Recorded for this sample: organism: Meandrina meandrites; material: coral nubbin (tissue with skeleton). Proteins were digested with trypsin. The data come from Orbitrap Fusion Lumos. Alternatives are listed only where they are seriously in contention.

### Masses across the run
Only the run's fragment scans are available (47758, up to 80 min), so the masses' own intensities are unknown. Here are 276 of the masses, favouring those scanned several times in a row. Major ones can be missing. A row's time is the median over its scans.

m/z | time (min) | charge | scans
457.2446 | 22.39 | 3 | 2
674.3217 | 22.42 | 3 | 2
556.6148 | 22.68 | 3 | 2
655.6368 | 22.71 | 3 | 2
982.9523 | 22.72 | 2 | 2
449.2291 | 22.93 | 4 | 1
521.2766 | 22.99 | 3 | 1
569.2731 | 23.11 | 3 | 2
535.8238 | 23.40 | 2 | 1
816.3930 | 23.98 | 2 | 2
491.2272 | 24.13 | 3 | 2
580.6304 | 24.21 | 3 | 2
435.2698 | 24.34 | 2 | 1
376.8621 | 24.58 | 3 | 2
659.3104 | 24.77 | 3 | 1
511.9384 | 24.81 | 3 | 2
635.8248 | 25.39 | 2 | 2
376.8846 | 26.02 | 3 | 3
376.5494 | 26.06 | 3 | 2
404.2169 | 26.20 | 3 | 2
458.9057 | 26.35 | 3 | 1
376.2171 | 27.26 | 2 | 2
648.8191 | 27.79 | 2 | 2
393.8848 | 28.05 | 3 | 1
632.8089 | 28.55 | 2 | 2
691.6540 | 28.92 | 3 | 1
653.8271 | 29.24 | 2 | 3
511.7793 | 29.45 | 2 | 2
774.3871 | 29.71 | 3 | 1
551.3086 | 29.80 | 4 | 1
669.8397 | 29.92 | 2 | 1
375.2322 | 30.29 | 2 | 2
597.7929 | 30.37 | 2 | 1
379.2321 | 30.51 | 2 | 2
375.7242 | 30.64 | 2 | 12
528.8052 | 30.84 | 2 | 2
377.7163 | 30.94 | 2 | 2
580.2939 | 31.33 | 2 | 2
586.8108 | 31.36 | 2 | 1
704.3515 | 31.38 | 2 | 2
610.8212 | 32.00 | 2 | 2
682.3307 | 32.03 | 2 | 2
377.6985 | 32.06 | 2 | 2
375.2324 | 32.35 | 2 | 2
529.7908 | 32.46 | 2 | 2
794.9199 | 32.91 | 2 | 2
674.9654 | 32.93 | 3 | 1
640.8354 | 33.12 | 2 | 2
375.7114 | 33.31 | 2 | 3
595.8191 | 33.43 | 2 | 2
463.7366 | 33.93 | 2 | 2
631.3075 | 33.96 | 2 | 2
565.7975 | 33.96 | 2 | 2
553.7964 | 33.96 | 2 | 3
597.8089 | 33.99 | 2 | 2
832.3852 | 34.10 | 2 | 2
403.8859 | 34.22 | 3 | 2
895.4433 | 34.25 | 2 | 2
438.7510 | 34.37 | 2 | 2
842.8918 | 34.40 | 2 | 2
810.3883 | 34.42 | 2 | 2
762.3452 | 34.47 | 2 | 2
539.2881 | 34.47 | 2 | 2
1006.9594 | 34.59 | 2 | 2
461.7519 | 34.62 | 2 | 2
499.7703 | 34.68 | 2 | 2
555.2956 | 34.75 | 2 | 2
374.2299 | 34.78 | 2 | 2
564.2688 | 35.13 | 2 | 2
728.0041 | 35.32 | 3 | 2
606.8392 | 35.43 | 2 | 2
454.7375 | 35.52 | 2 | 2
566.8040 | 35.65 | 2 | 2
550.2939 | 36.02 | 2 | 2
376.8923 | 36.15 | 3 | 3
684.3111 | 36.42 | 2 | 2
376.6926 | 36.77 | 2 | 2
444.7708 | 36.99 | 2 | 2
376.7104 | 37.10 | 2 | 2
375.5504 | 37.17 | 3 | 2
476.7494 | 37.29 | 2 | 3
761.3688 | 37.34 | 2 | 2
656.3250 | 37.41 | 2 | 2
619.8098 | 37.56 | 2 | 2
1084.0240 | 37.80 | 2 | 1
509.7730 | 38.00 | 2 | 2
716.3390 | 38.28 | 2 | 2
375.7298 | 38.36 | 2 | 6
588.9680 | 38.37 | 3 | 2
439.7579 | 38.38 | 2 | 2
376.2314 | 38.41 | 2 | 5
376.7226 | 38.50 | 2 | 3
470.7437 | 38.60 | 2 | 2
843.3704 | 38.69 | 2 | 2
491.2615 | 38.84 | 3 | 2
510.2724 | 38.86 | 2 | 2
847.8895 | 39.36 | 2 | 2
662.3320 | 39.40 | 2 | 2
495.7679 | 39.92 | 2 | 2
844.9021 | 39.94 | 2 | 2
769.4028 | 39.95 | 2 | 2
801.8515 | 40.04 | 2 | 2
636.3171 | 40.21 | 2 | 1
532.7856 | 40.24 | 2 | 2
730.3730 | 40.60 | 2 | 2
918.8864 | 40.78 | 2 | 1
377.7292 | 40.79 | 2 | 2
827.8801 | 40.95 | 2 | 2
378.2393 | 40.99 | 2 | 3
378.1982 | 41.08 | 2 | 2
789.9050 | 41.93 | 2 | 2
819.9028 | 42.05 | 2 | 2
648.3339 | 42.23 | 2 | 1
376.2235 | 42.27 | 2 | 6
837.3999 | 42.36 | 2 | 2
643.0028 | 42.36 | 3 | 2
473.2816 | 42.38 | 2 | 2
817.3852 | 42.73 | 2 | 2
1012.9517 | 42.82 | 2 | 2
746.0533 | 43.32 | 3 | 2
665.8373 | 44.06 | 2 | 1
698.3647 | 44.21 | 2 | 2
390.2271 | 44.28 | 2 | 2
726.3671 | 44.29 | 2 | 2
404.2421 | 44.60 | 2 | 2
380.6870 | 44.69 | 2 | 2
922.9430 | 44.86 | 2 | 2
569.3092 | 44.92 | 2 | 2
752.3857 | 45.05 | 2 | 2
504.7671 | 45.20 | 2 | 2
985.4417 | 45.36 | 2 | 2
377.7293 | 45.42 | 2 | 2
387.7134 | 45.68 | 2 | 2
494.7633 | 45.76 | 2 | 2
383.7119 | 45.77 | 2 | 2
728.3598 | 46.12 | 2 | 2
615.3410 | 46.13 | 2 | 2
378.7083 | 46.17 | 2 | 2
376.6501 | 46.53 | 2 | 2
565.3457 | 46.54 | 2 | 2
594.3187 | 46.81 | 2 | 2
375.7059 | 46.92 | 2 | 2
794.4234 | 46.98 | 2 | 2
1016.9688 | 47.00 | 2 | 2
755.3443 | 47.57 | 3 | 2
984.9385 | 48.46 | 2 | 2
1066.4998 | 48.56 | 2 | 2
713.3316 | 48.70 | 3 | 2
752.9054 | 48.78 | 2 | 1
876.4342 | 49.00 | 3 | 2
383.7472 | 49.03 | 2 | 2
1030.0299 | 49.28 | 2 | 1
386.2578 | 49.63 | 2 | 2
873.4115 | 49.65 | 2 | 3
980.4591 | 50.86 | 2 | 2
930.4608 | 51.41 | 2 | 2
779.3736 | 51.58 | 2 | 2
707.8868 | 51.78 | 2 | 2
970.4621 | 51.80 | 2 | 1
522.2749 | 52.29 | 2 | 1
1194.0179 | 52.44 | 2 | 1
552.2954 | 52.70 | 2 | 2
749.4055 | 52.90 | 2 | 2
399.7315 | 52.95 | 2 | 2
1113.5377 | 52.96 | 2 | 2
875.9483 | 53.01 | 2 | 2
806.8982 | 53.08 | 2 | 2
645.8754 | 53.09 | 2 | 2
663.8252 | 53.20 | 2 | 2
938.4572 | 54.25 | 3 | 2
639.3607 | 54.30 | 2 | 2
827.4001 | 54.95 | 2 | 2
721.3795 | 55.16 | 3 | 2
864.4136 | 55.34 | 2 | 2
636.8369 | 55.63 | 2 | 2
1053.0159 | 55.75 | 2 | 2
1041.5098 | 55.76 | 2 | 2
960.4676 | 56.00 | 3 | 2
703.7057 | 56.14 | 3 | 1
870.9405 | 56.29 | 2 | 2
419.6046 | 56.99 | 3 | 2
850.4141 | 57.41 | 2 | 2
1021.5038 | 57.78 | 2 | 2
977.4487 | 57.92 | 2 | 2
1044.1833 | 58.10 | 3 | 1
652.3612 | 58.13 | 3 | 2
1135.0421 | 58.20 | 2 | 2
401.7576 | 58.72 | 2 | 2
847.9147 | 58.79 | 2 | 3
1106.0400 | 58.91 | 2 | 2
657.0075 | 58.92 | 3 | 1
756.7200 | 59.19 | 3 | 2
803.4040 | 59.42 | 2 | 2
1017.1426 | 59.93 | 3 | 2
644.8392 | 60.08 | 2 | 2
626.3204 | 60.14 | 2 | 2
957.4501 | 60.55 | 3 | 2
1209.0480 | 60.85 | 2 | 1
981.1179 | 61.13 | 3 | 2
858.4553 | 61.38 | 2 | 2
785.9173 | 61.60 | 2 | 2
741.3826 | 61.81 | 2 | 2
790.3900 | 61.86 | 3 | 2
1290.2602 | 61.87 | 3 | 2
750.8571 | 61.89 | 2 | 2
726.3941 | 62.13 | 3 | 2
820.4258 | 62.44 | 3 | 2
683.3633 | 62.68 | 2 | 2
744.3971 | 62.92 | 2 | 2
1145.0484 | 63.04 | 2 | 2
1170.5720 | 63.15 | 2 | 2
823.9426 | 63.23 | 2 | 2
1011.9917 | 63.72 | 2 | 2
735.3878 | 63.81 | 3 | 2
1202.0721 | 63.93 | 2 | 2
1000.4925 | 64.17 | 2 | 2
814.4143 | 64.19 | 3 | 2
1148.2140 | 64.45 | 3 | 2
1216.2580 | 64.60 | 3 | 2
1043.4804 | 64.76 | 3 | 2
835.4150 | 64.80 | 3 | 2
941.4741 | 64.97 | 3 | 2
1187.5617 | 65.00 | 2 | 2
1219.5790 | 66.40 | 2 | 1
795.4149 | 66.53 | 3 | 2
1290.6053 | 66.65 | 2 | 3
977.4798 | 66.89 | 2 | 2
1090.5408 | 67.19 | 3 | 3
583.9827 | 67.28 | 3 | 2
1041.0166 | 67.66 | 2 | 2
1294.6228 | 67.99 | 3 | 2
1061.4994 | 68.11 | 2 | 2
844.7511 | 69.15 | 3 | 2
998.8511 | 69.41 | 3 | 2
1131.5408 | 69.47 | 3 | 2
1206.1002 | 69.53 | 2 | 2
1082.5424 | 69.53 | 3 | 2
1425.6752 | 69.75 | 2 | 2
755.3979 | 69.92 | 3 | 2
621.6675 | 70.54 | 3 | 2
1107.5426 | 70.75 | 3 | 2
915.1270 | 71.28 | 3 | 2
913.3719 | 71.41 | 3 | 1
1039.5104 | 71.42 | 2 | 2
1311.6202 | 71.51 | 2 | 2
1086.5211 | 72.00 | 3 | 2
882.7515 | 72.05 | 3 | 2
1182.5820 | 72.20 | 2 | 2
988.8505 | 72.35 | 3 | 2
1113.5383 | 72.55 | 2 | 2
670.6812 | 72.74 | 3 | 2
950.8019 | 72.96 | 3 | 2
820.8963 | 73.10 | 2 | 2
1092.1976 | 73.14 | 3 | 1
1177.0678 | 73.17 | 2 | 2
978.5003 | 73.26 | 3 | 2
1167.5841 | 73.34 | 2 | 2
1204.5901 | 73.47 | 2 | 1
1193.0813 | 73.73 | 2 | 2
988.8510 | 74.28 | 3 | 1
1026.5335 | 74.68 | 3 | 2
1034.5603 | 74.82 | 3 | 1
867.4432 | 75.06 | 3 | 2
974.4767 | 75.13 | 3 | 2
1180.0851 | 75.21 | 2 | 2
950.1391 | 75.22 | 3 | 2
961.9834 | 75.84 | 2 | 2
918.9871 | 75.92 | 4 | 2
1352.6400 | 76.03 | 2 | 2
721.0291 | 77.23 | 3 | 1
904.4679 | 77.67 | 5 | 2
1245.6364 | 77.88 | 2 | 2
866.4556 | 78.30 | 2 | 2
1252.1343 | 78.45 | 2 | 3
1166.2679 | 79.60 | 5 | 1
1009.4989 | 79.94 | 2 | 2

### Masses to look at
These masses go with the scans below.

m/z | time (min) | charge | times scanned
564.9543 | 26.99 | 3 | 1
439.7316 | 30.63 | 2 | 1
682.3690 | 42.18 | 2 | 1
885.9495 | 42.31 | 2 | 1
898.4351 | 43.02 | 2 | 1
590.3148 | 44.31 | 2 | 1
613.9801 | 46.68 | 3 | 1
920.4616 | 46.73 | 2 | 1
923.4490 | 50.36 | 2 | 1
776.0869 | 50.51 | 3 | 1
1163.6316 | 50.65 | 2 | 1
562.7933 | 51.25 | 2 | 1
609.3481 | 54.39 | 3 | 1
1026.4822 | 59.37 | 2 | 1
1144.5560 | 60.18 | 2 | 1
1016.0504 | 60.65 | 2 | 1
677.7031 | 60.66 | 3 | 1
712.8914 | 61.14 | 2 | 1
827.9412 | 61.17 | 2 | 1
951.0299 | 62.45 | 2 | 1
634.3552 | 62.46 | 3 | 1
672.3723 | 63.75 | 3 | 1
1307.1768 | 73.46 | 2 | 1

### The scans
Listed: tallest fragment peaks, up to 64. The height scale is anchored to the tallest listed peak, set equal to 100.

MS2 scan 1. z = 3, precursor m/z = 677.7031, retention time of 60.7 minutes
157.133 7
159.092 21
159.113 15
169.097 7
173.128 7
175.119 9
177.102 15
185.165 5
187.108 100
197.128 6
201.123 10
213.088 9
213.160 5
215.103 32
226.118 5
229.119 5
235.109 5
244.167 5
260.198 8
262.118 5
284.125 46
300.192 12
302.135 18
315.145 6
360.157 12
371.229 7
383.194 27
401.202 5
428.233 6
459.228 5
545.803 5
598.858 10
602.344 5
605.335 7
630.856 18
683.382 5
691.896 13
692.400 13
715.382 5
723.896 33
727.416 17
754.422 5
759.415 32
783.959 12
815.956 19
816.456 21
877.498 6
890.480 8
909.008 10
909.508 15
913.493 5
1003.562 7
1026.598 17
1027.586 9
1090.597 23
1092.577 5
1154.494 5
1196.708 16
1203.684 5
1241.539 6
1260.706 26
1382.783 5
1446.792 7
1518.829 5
Sequence: DVSVIAWGLSLERPTM[Oxidation]IK
ID confidence: 0.99
Interpreted peaks: {"a2": 187.108, "b3-H2O": 284.125, "y12(2+)": 723.896, "b2": 215.103, "y13(2+)": 759.415, "b4-H2O": 383.194, "y11": 1260.706, "y9": 1090.597, "W immonium": 159.092, "y14(2+) M+1": 816.456, "y14(2+)": 815.956, "b3": 302.135, "y11(2+)": 630.856, "y13-CH4SO(2+)": 727.416, "y9-CH4SO": 1026.598, "y11-CH4SO": 1196.708, "y16(2+) M+1": 909.508, "y12-CH4SO(2+) M+1": 692.400, "y12-CH4SO(2+)": 691.896, "y14-CH4SO(2+)": 783.959, "int SVI": 300.192, "y16(2+)": 909.008, "int LS": 201.123, "y11-CH4SO(2+)": 598.858, "y7": 890.480, "y2": 260.198, "y12": 1446.792, "y8": 1003.562, "int LS-CO": 173.128, "y5": 605.335, "int SVIA": 371.229, "int IAWG": 428.233, "int AWG": 315.145, "int VI-CO": 185.165, "int PTM[Oxidation]I": 459.228, "y10": 1203.684, "b4": 401.202, "y10(2+)": 602.344, "y12-NH3(2+)": 715.382, "y9(2+)": 545.803, "y12-CH4SO": 1382.783, "int VI": 213.160}

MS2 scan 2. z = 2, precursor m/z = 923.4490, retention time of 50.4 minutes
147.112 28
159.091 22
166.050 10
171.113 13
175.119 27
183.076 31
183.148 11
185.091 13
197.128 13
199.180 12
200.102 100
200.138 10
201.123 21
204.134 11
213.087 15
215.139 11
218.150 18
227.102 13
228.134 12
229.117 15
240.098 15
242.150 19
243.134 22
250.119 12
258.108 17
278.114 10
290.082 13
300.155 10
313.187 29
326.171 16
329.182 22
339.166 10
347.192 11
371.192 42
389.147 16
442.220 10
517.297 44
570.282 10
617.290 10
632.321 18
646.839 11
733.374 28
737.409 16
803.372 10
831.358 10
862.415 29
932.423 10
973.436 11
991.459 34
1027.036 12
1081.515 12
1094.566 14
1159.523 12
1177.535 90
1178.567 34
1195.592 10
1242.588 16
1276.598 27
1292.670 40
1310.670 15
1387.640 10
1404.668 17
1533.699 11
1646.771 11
Sequence: unassigned

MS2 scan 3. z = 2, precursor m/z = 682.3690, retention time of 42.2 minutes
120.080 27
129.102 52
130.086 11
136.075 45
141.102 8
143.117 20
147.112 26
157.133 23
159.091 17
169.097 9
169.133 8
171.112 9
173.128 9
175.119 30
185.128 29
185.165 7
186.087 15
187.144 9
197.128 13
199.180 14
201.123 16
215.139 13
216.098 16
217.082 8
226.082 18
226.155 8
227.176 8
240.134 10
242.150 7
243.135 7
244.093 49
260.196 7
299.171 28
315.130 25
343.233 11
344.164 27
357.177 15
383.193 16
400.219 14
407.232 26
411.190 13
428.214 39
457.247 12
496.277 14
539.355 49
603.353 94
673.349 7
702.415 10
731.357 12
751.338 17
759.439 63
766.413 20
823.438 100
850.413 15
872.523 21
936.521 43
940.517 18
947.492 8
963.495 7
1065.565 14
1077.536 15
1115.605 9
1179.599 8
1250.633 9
Sequence: IANEIGYPVM[Oxidation]IK
ID confidence: 0.99
Interpreted peaks: {"y7": 823.438, "y5": 603.353, "y7-CH4SO": 759.439, "y1-H2O": 129.102, "int NE": 244.093, "y5-CH4SO": 539.355, "Y immonium": 136.075, "y8": 936.521, "b4": 428.214, "b2": 185.128, "b3": 299.171, "int PVM[Oxidation]": 344.164, "y1": 147.112, "y3": 407.232, "int ANE": 315.130, "a2": 157.133, "y8-CH4SO": 872.523, "int IG-CO": 143.117, "y6": 766.413, "int NE-H2O": 226.082, "int NE-CO": 216.098, "int AN": 186.087, "int NEI": 357.177, "a4": 400.219, "y9": 1065.565, "int PV": 197.128, "b4-NH3": 411.190, "int EI-CO": 215.139, "int PVM[Oxidation]I": 457.247, "y1-NH3": 130.086, "y3-CH4SO": 343.233, "y6-CH4SO": 702.415, "int IG": 171.112, "y10-CH4SO": 1115.605, "y11": 1250.633, "y10": 1179.599, "int PV-CO": 169.133, "y2": 260.196, "int EI": 243.135}

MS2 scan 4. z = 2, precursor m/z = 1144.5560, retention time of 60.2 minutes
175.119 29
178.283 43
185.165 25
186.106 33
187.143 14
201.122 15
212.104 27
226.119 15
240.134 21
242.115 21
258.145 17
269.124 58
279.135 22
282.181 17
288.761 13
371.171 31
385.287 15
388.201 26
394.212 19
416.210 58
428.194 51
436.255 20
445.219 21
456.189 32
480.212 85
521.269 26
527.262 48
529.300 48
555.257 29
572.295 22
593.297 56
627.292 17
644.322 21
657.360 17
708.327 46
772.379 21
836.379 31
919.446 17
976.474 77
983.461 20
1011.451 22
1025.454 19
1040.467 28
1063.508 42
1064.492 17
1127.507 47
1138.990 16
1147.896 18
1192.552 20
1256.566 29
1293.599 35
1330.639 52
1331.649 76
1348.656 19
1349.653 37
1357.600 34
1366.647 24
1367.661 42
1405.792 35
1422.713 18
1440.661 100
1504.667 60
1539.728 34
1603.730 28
Sequence: LVGPNGFVFTESGFGADIGM[Oxidation]EK
ID confidence: 0.90
Interpreted peaks: {"y14-CH4SO": 1440.661, "y4": 480.212, "y10-CH4SO": 976.474, "y14": 1504.667, "int GPN": 269.124, "y5": 593.297, "y5-CH4SO": 529.300, "y11": 1127.507, "y6": 708.327, "y11-CH4SO": 1063.508, "y13-CH4SO": 1293.599, "y15-CH4SO": 1539.728, "y13": 1357.600, "y8": 836.379, "y11-H2O(2+)": 555.257, "y12": 1256.566, "y10": 1040.467, "y15": 1603.730, "b6-NH3": 521.269, "a2": 185.165, "y12-CH4SO": 1192.552, "y9": 983.461, "int FVF": 394.212, "y2-H2O": 258.145}

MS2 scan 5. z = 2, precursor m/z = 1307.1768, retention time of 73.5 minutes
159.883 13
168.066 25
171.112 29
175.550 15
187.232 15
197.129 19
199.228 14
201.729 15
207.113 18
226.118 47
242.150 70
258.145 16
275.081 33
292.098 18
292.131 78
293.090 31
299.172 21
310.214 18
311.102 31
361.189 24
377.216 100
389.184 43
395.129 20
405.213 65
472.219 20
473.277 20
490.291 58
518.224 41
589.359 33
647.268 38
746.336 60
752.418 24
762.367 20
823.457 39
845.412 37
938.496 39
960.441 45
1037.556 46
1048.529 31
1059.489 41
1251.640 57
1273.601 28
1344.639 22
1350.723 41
Sequence: IGAYLPGAYEEVVDVVN[Deamidated]AYVLTEK
ID confidence: 0.99
Interpreted peaks: {"int GAY": 292.131, "b3": 242.150, "b4": 405.213, "y4": 490.291, "y11": 1251.640, "int PGA": 226.118, "y9": 1037.556, "int PGAY": 389.184, "int PGAYE": 518.224, "y12": 1350.723, "y7": 823.457, "y8": 938.496, "int PGAYEE": 647.268, "y5": 589.359, "y19(2+)": 1048.529, "b2": 171.112, "y6": 752.418, "y2-H2O": 258.145}

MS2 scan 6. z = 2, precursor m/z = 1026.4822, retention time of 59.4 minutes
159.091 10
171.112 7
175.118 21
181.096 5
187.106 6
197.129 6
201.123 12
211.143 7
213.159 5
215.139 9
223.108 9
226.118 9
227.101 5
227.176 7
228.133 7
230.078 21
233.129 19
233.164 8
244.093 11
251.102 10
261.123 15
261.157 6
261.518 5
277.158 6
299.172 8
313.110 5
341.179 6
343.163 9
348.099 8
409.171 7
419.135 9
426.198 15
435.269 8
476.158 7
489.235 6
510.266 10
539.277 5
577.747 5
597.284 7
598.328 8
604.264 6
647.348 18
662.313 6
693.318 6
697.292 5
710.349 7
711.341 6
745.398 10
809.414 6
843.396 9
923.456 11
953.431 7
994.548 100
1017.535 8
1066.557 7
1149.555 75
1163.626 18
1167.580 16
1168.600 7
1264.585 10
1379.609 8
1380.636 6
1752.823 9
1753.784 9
Sequence: AVQPYLDDPEFEPDFIR via the M+1 peak
ID confidence: 0.55
Other contenders: AVQ[Deamidated]PYLDDPEFEPDFIR, 0.35
Interpreted peaks, assuming the first: {"y9": 1149.555, "y1": 175.118, "y5": 647.348, "y7": 923.456, "y10": 1264.585, "y14": 1752.823, "y11": 1379.609, "b3": 299.172, "y3": 435.269, "b2": 171.112, "int PYLD": 489.235, "int PYLDD": 604.264}

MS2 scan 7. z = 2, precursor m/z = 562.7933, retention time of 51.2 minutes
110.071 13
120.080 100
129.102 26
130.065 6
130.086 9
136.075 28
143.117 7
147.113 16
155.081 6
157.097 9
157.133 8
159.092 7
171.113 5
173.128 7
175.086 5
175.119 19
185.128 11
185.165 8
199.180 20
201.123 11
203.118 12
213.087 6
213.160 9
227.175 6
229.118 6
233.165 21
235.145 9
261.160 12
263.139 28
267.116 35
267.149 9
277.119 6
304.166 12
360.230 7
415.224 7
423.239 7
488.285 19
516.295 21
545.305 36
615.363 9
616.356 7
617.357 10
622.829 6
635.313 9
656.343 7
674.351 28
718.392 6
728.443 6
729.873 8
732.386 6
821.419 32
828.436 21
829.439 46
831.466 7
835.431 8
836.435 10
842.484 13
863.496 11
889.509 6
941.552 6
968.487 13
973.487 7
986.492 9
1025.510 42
Sequence: VGFFEGPPFK
ID confidence: 0.99
Interpreted peaks: {"F immonium": 120.080, "y9": 1025.510, "y5": 545.305, "y7": 821.419, "y6": 674.351, "a2": 129.102, "y4": 488.285, "y1": 147.113, "y8": 968.487, "b3": 304.166, "b2": 157.097, "y1-NH3": 130.086, "y6-H2O": 656.343}

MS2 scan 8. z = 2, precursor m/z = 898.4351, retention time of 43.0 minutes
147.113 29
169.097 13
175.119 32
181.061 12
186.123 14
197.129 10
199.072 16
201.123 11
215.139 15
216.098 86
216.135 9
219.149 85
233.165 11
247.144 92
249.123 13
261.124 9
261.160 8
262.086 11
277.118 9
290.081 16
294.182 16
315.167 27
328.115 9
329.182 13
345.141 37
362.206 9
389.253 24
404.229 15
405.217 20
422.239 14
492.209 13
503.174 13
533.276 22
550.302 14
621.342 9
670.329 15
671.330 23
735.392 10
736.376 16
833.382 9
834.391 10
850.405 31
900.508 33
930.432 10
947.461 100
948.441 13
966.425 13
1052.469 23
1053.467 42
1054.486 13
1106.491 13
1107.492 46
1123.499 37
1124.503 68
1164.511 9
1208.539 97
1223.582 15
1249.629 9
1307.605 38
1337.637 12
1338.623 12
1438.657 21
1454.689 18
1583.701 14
Sequence: unassigned

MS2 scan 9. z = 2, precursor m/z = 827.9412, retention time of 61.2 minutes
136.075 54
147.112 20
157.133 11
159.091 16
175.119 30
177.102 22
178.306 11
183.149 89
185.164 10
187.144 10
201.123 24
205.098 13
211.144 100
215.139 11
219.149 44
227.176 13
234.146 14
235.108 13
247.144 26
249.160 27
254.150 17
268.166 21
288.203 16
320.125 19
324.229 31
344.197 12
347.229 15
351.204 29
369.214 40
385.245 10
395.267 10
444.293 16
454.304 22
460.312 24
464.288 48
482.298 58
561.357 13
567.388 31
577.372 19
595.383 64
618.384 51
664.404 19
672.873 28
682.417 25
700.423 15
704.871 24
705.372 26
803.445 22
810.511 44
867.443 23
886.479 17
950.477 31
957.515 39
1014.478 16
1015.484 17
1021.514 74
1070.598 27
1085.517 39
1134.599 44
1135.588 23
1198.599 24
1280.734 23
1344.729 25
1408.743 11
Sequence: VFPLLAM[Oxidation]EM[Oxidation]FGVIR
ID confidence: 0.99
Interpreted peaks: {"y9-CH4SO": 1021.514, "a2": 219.149, "y10-CH4SO": 1134.599, "y9": 1085.517, "y8-CH4SO": 950.477, "y1": 175.119, "y12-CH4SO(2+)": 672.873, "y12(2+) M+1": 705.372, "b2": 247.144, "y12-CH4SO": 1344.729, "y10": 1198.599, "y12(2+)": 704.871, "y7": 867.443, "y7-CH4SO": 803.445, "y8 M+1": 1015.484, "y8": 1014.478, "y2": 288.203, "y4": 444.293, "b3": 344.197, "y12": 1408.743}

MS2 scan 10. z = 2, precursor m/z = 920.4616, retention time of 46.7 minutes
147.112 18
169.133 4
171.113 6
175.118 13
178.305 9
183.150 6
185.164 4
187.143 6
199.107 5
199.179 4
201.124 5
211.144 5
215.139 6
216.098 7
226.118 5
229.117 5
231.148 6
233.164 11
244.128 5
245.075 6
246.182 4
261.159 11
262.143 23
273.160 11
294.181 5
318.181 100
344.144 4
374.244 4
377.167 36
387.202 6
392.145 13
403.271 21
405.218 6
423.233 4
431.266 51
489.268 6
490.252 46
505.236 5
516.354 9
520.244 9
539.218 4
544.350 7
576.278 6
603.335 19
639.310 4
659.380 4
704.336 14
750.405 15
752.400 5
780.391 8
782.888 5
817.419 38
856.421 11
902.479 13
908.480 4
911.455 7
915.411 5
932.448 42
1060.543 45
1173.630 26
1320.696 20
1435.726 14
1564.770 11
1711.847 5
Sequence: KFEDFLKDIQANESR
ID confidence: 0.90
Interpreted peaks: {"y9": 1060.543, "y8": 932.448, "y7": 817.419, "y10": 1173.630, "y11": 1320.696, "y12": 1435.726, "y6": 704.336, "y1": 175.118, "int FED": 392.145, "y13": 1564.770, "y14(2+)": 856.421, "b4": 520.244, "b6": 780.391, "p-H2O(2+)": 911.455, "b3-H2O": 387.202, "b3": 405.218, "y5": 576.278, "a6": 752.400, "y4": 505.236, "y13(2+)": 782.888, "y8-NH3": 915.411, "y14": 1711.847, "int FEDF": 539.218}

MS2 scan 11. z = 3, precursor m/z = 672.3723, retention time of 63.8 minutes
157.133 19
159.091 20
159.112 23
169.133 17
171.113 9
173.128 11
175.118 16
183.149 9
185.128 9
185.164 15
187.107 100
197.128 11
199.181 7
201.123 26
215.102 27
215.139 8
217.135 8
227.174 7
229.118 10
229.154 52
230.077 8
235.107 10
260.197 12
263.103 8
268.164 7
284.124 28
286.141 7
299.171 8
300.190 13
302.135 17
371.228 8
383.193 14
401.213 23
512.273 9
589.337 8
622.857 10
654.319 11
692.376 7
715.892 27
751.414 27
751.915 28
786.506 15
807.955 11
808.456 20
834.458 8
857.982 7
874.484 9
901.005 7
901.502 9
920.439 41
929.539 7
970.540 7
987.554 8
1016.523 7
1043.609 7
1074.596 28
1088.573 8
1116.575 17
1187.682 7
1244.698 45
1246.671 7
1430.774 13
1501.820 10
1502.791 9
Against scan 1, the neutral mass is about 15.99 Da lighter. Recurring here: that scan's b2, b3 and y2. Shifted by that mass: scan 1's y5 to 589.337, y7 to 874.484, y9 to 1074.596, y10 to 1187.682, y11 to 1244.698.
Sequence: DVSVIAWGLSLERPTMIK
ID confidence: 0.99
Interpreted peaks: {"a2": 187.107, "y11": 1244.698, "y9": 1074.596, "b3-H2O": 284.124, "y13(2+) M+1": 751.915, "y12(2+)": 715.892, "y13(2+)": 751.414, "b2": 215.102, "int LS": 201.123, "W immonium": 159.091, "y14(2+) M+1": 808.456, "int IA-CO": 157.133, "b3": 302.135, "b4-H2O": 383.193, "y12": 1430.774, "int SVI": 300.190, "y2": 260.197, "y14(2+)": 807.955, "int LS-CO": 173.128, "y13": 1501.820, "y11(2+)": 622.857, "y7": 874.484, "int IA": 185.128, "int GL": 171.113, "y16(2+) M+1": 901.502, "y5": 589.337, "int SVIA": 371.228, "y10": 1187.682, "y16(2+)": 901.005, "y8-NH3": 970.540}

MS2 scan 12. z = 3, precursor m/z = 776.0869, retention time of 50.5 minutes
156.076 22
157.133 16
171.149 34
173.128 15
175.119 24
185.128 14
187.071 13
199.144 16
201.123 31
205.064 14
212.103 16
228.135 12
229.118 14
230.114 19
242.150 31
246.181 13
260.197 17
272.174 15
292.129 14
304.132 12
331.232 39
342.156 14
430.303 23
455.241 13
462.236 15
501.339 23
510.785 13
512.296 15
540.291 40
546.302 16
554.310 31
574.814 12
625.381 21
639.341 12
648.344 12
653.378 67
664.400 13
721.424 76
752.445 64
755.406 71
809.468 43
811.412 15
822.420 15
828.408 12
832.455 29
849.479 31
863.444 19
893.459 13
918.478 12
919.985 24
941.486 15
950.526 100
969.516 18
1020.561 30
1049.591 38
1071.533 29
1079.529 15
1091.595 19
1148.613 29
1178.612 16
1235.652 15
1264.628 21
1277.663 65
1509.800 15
Sequence: VVGFHVLGPNAGEVTQGYAVAIK
ID confidence: 0.85
Interpreted peaks: {"y9": 950.526, "y7": 721.424, "b13": 1277.663, "b7": 752.445, "b8": 809.468, "b5": 540.291, "y3": 331.232, "y10": 1049.591, "a2": 171.149, "int AVA": 242.150, "y8": 849.479, "int VT": 201.123, "b10": 1020.561, "b12": 1148.613, "y8-NH3": 832.455, "y5": 501.339, "y4": 430.303, "b11": 1091.595, "int TQ": 230.114, "y2": 260.197, "int PN": 212.103, "int AI-CO": 157.133, "b11(2+)": 546.302, "b2": 199.144, "int VT-CO": 173.128, "y12": 1235.652, "a5": 512.296, "int AI": 185.128, "int GYA": 292.129, "int GFH": 342.156, "int EV": 229.118, "b10(2+)": 510.785, "int GE": 187.071, "y6": 664.400, "b13(2+)": 639.341, "b12(2+)": 574.814}

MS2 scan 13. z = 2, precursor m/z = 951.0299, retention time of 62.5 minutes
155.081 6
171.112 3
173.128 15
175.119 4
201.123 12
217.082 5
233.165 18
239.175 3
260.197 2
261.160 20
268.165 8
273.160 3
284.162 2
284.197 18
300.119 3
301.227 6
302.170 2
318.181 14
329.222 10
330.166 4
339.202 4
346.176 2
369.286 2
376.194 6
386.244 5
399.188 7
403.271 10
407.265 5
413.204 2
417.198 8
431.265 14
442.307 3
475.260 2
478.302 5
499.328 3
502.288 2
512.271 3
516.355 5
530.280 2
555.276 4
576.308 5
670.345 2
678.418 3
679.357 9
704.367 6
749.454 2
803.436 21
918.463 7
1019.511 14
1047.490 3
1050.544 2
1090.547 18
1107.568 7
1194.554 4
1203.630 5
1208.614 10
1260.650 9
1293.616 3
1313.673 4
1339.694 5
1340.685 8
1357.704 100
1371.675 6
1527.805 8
Sequence: LFLGLPGLATDVQTVSNR
ID confidence: 0.99
Interpreted peaks: {"y13": 1357.704, "y7": 803.436, "b2": 261.160, "int LGL": 284.197, "y10": 1090.547, "a2": 233.165, "int TV-CO": 173.128, "y9": 1019.511, "b4": 431.265, "int FLG": 318.181, "int TV": 201.123, "a4": 403.271, "y12": 1260.650, "y13(2+)": 679.357, "int GLP": 268.165, "y15": 1527.805, "y13-NH3": 1340.685, "y8": 918.463, "y3": 376.194, "y6": 704.367, "int PG": 155.081, "int TD": 217.082, "y13-H2O": 1339.694, "y5": 576.308, "y11": 1203.630, "y1": 175.119, "int PGLATD": 555.276, "int PGLA": 339.202, "int LG": 171.112, "y13-H2O(2+)": 670.345, "y4": 475.260}

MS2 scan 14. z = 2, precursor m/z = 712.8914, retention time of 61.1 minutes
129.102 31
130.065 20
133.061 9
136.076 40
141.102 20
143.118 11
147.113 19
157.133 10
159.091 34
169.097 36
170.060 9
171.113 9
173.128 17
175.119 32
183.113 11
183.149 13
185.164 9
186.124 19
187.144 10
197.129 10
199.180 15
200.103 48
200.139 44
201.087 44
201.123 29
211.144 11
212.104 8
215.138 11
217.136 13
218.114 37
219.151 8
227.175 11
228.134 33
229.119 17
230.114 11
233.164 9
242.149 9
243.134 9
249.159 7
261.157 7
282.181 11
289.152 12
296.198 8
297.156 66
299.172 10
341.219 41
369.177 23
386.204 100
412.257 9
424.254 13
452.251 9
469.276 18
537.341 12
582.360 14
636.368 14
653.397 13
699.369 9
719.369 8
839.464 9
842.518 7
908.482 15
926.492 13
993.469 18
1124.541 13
Sequence: NLLAGLAGESLPAQA
ID confidence: 0.99
Interpreted peaks: {"y4": 386.204, "int PAQ": 297.156, "y2-H2O": 200.103, "a2": 200.139, "y2-NH3": 201.087, "b3": 341.219, "y2": 218.114, "b2": 228.134, "y4-NH3": 369.177, "b5": 469.276, "b10-H2O": 908.482, "b6": 582.360, "b7-NH3": 636.368, "b10": 926.492, "b7": 653.397, "y3": 289.152, "int LPA": 282.181, "int GLAG": 299.172, "b5-NH3": 452.251, "int LAG": 242.149, "b4": 412.257, "b9": 839.464}

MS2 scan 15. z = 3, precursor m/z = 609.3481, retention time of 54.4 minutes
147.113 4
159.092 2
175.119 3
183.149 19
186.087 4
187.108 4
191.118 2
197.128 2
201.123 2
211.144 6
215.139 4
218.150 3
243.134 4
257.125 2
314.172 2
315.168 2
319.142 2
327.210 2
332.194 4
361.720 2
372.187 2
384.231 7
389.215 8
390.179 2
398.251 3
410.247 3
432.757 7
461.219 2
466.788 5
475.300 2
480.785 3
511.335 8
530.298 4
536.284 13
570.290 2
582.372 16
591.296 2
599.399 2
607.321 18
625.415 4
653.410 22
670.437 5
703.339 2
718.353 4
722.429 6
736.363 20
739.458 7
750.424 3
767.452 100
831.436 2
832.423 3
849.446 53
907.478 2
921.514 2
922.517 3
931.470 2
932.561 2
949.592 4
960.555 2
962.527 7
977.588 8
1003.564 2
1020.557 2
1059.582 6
Sequence: RQLLAANPILEAFGNAK
ID confidence: 0.99
Interpreted peaks: {"b7": 767.452, "y8": 849.446, "b6": 653.410, "y7": 736.363, "int PI-CO": 183.149, "y6": 607.321, "b5": 582.372, "y5": 536.284, "y4": 389.215, "b4": 511.335, "b9": 977.588, "y9": 962.527, "b8(2+)": 432.757, "b7(2+)": 384.231, "a7": 739.458, "y10": 1059.582, "int PI": 211.144, "y1": 147.113, "int LE": 243.134, "int LE-CO": 215.139, "a6": 625.415, "int AN": 186.087, "y7-H2O": 718.353, "a9": 949.592, "y10(2+)": 530.298, "y3": 332.194, "b7-NH3": 750.424, "y2": 218.150, "b3": 398.251, "y8-NH3": 832.423, "b9-NH3(2+)": 480.785, "y2-NH3": 201.123, "y4-NH3": 372.187, "y3-NH3": 315.168, "b6(2+)": 327.210, "int LEA": 314.172, "int FGN": 319.142, "b9-NH3": 960.555, "int AFGN": 390.179, "y8-H2O": 831.436, "b3-NH3(2+)": 191.118, "int AAN": 257.125}

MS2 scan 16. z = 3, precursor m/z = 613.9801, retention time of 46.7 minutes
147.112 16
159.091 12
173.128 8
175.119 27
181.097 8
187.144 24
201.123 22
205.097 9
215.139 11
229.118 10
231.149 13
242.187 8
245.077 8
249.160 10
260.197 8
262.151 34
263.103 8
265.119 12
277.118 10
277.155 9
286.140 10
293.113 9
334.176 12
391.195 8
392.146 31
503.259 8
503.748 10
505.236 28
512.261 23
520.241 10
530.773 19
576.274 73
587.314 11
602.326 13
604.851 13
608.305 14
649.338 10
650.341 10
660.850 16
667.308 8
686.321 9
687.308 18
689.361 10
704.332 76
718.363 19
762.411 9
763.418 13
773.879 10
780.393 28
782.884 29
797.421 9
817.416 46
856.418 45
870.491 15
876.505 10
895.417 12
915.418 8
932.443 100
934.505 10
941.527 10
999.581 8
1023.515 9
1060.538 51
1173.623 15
Same neutral mass as scan 10, at another charge and at about the same time. Recurring here: that scan's y5, y6, y7, y8, y9, y10, y13(2+) and y14(2+).
Sequence: KFEDFLKDIQANESR
ID confidence: 0.99
Interpreted peaks: {"y8": 932.443, "y6": 704.332, "y5": 576.274, "y9": 1060.538, "y7": 817.416, "y14(2+)": 856.418, "y2": 262.151, "int FED": 392.146, "y13(2+)": 782.884, "y4": 505.236, "b6": 780.393, "y1": 175.119, "b8(2+)": 512.261, "int DI-CO": 201.123, "y12(2+)": 718.363, "y9(2+)": 530.773, "y6-NH3": 687.308, "y11(2+)": 660.850, "y10": 1173.623, "p-NH3(3+)": 608.305, "y10(2+)": 587.314, "int FE": 277.118, "b8-NH3(2+)": 503.748, "b4": 520.241, "int DI": 229.118, "y13-H2O(2+)": 773.879, "y6-H2O": 686.321, "b8": 1023.515, "y8-NH3": 915.418, "b5": 667.308, "int ED": 245.077, "b8-H2O(2+)": 503.259, "int LK": 242.187, "y3": 391.195, "int DF": 263.103}

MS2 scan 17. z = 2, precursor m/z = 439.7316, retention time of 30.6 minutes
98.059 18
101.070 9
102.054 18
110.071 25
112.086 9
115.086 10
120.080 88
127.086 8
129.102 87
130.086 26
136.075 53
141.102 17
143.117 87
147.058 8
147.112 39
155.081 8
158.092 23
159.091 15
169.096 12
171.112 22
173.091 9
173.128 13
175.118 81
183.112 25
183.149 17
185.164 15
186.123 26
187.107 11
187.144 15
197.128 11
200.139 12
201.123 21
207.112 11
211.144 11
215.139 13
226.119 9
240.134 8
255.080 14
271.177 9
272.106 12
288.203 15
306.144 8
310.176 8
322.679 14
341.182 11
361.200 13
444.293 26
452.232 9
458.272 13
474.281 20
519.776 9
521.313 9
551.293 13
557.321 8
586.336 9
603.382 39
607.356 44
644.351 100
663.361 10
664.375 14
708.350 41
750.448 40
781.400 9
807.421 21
Sequence: unassigned

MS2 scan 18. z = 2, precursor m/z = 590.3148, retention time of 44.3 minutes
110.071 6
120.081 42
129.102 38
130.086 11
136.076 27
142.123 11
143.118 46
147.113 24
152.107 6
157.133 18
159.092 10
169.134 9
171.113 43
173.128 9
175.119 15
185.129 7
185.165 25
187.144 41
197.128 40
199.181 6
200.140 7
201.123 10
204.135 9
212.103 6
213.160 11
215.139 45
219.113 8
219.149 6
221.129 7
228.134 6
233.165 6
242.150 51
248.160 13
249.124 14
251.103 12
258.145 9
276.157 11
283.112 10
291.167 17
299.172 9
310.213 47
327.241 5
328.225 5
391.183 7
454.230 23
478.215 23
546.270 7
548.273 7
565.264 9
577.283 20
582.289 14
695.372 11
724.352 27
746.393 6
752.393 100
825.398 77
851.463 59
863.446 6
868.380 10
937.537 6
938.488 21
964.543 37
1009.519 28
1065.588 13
Sequence: GLAITFVSDEK
ID confidence: 0.99
Interpreted peaks: {"y7": 825.398, "b3": 242.150, "a2": 143.118, "b2": 171.113, "F immonium": 120.081, "y1-H2O": 129.102, "y9": 1009.519, "y6": 724.352, "y1": 147.113, "y4": 478.215, "y8": 938.488, "y5": 577.283, "y2": 276.157, "y1-NH3": 130.086, "y2-H2O": 258.145, "y3": 391.183}

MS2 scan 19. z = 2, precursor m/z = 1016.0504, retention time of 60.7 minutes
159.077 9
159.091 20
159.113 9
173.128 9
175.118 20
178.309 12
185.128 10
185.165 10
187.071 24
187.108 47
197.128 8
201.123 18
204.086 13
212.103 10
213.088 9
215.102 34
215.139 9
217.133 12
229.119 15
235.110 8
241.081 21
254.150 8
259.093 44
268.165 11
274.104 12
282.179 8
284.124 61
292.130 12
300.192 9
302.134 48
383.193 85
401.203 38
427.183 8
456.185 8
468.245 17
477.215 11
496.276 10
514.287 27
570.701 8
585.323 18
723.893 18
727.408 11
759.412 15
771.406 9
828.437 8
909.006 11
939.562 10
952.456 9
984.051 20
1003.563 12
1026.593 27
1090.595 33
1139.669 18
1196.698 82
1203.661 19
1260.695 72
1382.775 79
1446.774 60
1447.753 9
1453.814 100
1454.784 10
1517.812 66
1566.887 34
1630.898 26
The same neutral mass as scan 1, in a different charge state and at about the same time. Recurring here: that scan's y8, y9, y10, y11, y12, y12(2+), y13(2+) and y16(2+).
Sequence: DVSVIAWGLSLERPTM[Oxidation]IK
ID confidence: 0.99
Interpreted peaks: {"y13-CH4SO": 1453.814, "b4-H2O": 383.193, "y11-CH4SO": 1196.698, "y12-CH4SO": 1382.775, "y11": 1260.695, "y13": 1517.812, "b3-H2O": 284.124, "y12": 1446.774, "b3": 302.134, "a2": 187.108, "b4": 401.203, "b2": 215.102, "y9": 1090.595, "y9-CH4SO": 1026.593, "b5": 514.287, "y14": 1630.898, "p-CH4SO(2+)": 984.051, "W immonium": 159.091, "y10": 1203.661, "b6": 585.323, "y12(2+)": 723.893, "int LS": 201.123, "y13(2+)": 759.412, "y8": 1003.563, "y13-CH4SO(2+)": 727.408, "y16(2+)": 909.006, "int IA": 185.128, "b5-H2O": 496.276, "y8-CH4SO": 939.562, "int LS-CO": 173.128, "int SVI": 300.192, "b7": 771.406, "b8": 828.437, "int SVI-H2O": 282.179}

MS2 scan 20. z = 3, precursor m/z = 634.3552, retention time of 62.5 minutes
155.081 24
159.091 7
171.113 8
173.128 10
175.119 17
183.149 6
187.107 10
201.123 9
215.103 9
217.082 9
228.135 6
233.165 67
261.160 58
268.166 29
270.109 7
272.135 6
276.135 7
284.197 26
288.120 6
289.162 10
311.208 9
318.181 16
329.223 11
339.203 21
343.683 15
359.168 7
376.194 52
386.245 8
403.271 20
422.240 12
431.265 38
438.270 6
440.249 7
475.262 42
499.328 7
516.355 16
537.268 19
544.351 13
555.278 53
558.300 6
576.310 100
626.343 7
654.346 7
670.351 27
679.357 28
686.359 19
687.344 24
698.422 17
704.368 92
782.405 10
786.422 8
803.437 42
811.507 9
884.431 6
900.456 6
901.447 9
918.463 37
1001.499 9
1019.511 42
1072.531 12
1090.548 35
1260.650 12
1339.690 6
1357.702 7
Same neutral mass as scan 13, in a different charge state and at about the same time. The peaks in common include scan 13's y6, y7, y8, y9, y10, y12, y13 and y13(2+).
Sequence: LFLGLPGLATDVQTVSNR
ID confidence: 0.98
Interpreted peaks: {"y5": 576.310, "y6": 704.368, "a2": 233.165, "b2": 261.160, "int PGLATD": 555.278, "y3": 376.194, "y7": 803.437, "y9": 1019.511, "y4": 475.262, "b4": 431.265, "y8": 918.463, "y10": 1090.548, "int GLP": 268.166, "y13(2+)": 679.357, "y13-H2O(2+)": 670.351, "int LGL": 284.197, "y6-NH3": 687.344, "int PG": 155.081, "int PGLA": 339.203, "a4": 403.271, "y6-H2O": 686.359, "y10-NH3(2+)": 537.268, "b7": 698.422, "y1": 175.119, "int FLG": 318.181, "a5": 516.355, "y6-H2O(2+)": 343.683, "b5": 544.351, "y10-H2O": 1072.531, "y12": 1260.650, "int TV-CO": 173.128, "int VS": 187.107, "y2": 289.162, "int TD": 217.082, "int TV": 201.123, "int DV": 215.103, "b8": 811.507, "y9-H2O": 1001.499, "int LG": 171.113, "y3-NH3": 359.168, "y13": 1357.702, "int PGLAT": 440.249, "int ATD-H2O": 270.109, "int VQ": 228.135, "y2-NH3": 272.135, "y5-H2O": 558.300, "y8-H2O": 900.456, "y13-H2O": 1339.690, "int ATD": 288.120}

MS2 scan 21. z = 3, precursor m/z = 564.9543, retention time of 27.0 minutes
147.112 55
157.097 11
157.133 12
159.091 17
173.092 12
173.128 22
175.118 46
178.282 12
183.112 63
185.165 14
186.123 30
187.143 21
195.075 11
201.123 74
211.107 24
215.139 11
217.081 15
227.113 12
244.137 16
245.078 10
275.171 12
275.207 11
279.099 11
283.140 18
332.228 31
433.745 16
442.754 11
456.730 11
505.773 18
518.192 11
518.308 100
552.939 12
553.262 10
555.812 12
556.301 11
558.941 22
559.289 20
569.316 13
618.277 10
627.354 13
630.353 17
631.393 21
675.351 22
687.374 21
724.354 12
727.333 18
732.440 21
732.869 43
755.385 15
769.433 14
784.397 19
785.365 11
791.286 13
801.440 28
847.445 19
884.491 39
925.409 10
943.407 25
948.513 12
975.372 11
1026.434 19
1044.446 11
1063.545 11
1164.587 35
Sequence: EVDGKTN[Deamidated]TDTIWGKK
ID confidence: 0.99
Interpreted peaks: {"y4": 518.308, "a2": 201.123, "y1": 147.112, "y13(2+)": 732.869, "y10": 1164.587, "y3": 332.228, "int GK": 186.123, "b9-H2O": 943.407, "b2-H2O": 211.107, "y12(2+)": 675.351, "y5": 631.393, "y6": 732.440, "int TI-CO": 187.143, "W immonium": 159.091, "int TN[Deamidated]": 217.081, "y8": 948.513, "y13-NH3(2+)": 724.354, "y2": 275.207, "int TI": 215.139, "b10-H2O": 1044.446, "y9": 1063.545}

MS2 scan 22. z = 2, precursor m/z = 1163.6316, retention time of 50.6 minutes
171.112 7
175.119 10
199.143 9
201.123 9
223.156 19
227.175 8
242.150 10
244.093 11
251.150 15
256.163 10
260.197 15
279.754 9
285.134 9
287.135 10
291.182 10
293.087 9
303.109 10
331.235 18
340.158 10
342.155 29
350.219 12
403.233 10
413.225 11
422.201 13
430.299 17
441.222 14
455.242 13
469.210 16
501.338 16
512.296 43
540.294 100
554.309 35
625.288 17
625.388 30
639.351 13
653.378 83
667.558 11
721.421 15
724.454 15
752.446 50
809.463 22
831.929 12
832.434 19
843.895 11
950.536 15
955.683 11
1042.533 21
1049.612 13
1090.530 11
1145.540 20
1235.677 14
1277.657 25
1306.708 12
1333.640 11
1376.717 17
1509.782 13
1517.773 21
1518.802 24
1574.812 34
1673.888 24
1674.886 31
Same neutral mass as scan 12, at another charge and at about the same time. Recurring here: that scan's y2, y3, y4, y5, y7, y9, y10 and y12.
Sequence: VVGFHVLGPNAGEVTQGYAVAIK
ID confidence: 0.99
Interpreted peaks: {"b5": 540.294, "b7": 752.446, "a5": 512.296, "y16": 1574.812, "int GFH": 342.155, "b13": 1277.657, "b8": 809.463, "y15": 1517.773, "b17(2+) M+1": 832.434, "y3": 331.235, "y4": 430.299, "b14": 1376.717, "y5": 501.338, "y9": 950.536, "y2": 260.197, "y7": 721.421, "y12": 1235.677, "int VGFH": 441.222, "y10": 1049.612, "b6": 639.351, "b17(2+)": 831.929, "int HVL": 350.219, "y13": 1306.708, "b3": 256.163, "int AVA": 242.150, "int GPNA": 340.158, "int TQG": 287.135, "b4": 403.233, "b2": 199.143}

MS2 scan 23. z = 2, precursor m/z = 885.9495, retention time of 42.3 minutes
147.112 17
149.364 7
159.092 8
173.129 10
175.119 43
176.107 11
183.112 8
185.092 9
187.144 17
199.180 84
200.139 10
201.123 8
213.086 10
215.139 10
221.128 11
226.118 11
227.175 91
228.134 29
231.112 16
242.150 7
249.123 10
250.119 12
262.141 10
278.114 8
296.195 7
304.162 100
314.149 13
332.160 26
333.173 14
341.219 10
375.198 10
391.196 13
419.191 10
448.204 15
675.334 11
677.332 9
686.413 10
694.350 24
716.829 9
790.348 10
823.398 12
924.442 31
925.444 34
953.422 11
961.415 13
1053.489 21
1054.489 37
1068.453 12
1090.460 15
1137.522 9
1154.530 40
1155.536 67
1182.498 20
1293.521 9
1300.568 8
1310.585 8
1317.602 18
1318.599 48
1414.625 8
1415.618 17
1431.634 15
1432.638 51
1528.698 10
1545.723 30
Sequence: no peptide assigned

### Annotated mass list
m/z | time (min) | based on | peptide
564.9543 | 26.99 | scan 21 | EVDGKTN[Deamidated]TDTIWGKK
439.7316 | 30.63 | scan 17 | unknown
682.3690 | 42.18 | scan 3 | IANEIGYPVM[Oxidation]IK
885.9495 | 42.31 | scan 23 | unknown
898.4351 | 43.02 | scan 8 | unknown
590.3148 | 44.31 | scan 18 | GLAITFVSDEK
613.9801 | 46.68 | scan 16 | KFEDFLKDIQANESR
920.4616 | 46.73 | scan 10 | KFEDFLKDIQANESR
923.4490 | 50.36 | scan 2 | unknown
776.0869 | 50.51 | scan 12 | VVGFHVLGPNAGEVTQGYAVAIK
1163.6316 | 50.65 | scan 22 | VVGFHVLGPNAGEVTQGYAVAIK
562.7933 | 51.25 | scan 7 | VGFFEGPPFK
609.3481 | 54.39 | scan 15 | RQLLAANPILEAFGNAK
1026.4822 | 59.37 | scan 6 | AVQPYLDDPEFEPDFIR via the M+1 peak (uncertain)
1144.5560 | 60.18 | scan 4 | LVGPNGFVFTESGFGADIGM[Oxidation]EK
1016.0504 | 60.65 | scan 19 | DVSVIAWGLSLERPTM[Oxidation]IK
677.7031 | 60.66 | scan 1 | DVSVIAWGLSLERPTM[Oxidation]IK
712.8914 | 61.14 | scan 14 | NLLAGLAGESLPAQA
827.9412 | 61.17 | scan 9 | VFPLLAM[Oxidation]EM[Oxidation]FGVIR
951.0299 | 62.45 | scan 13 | LFLGLPGLATDVQTVSNR
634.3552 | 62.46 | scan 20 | LFLGLPGLATDVQTVSNR
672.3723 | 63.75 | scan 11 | DVSVIAWGLSLERPTMIK
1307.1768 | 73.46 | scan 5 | IGAYLPGAYEEVVDVVN[Deamidated]AYVLTEK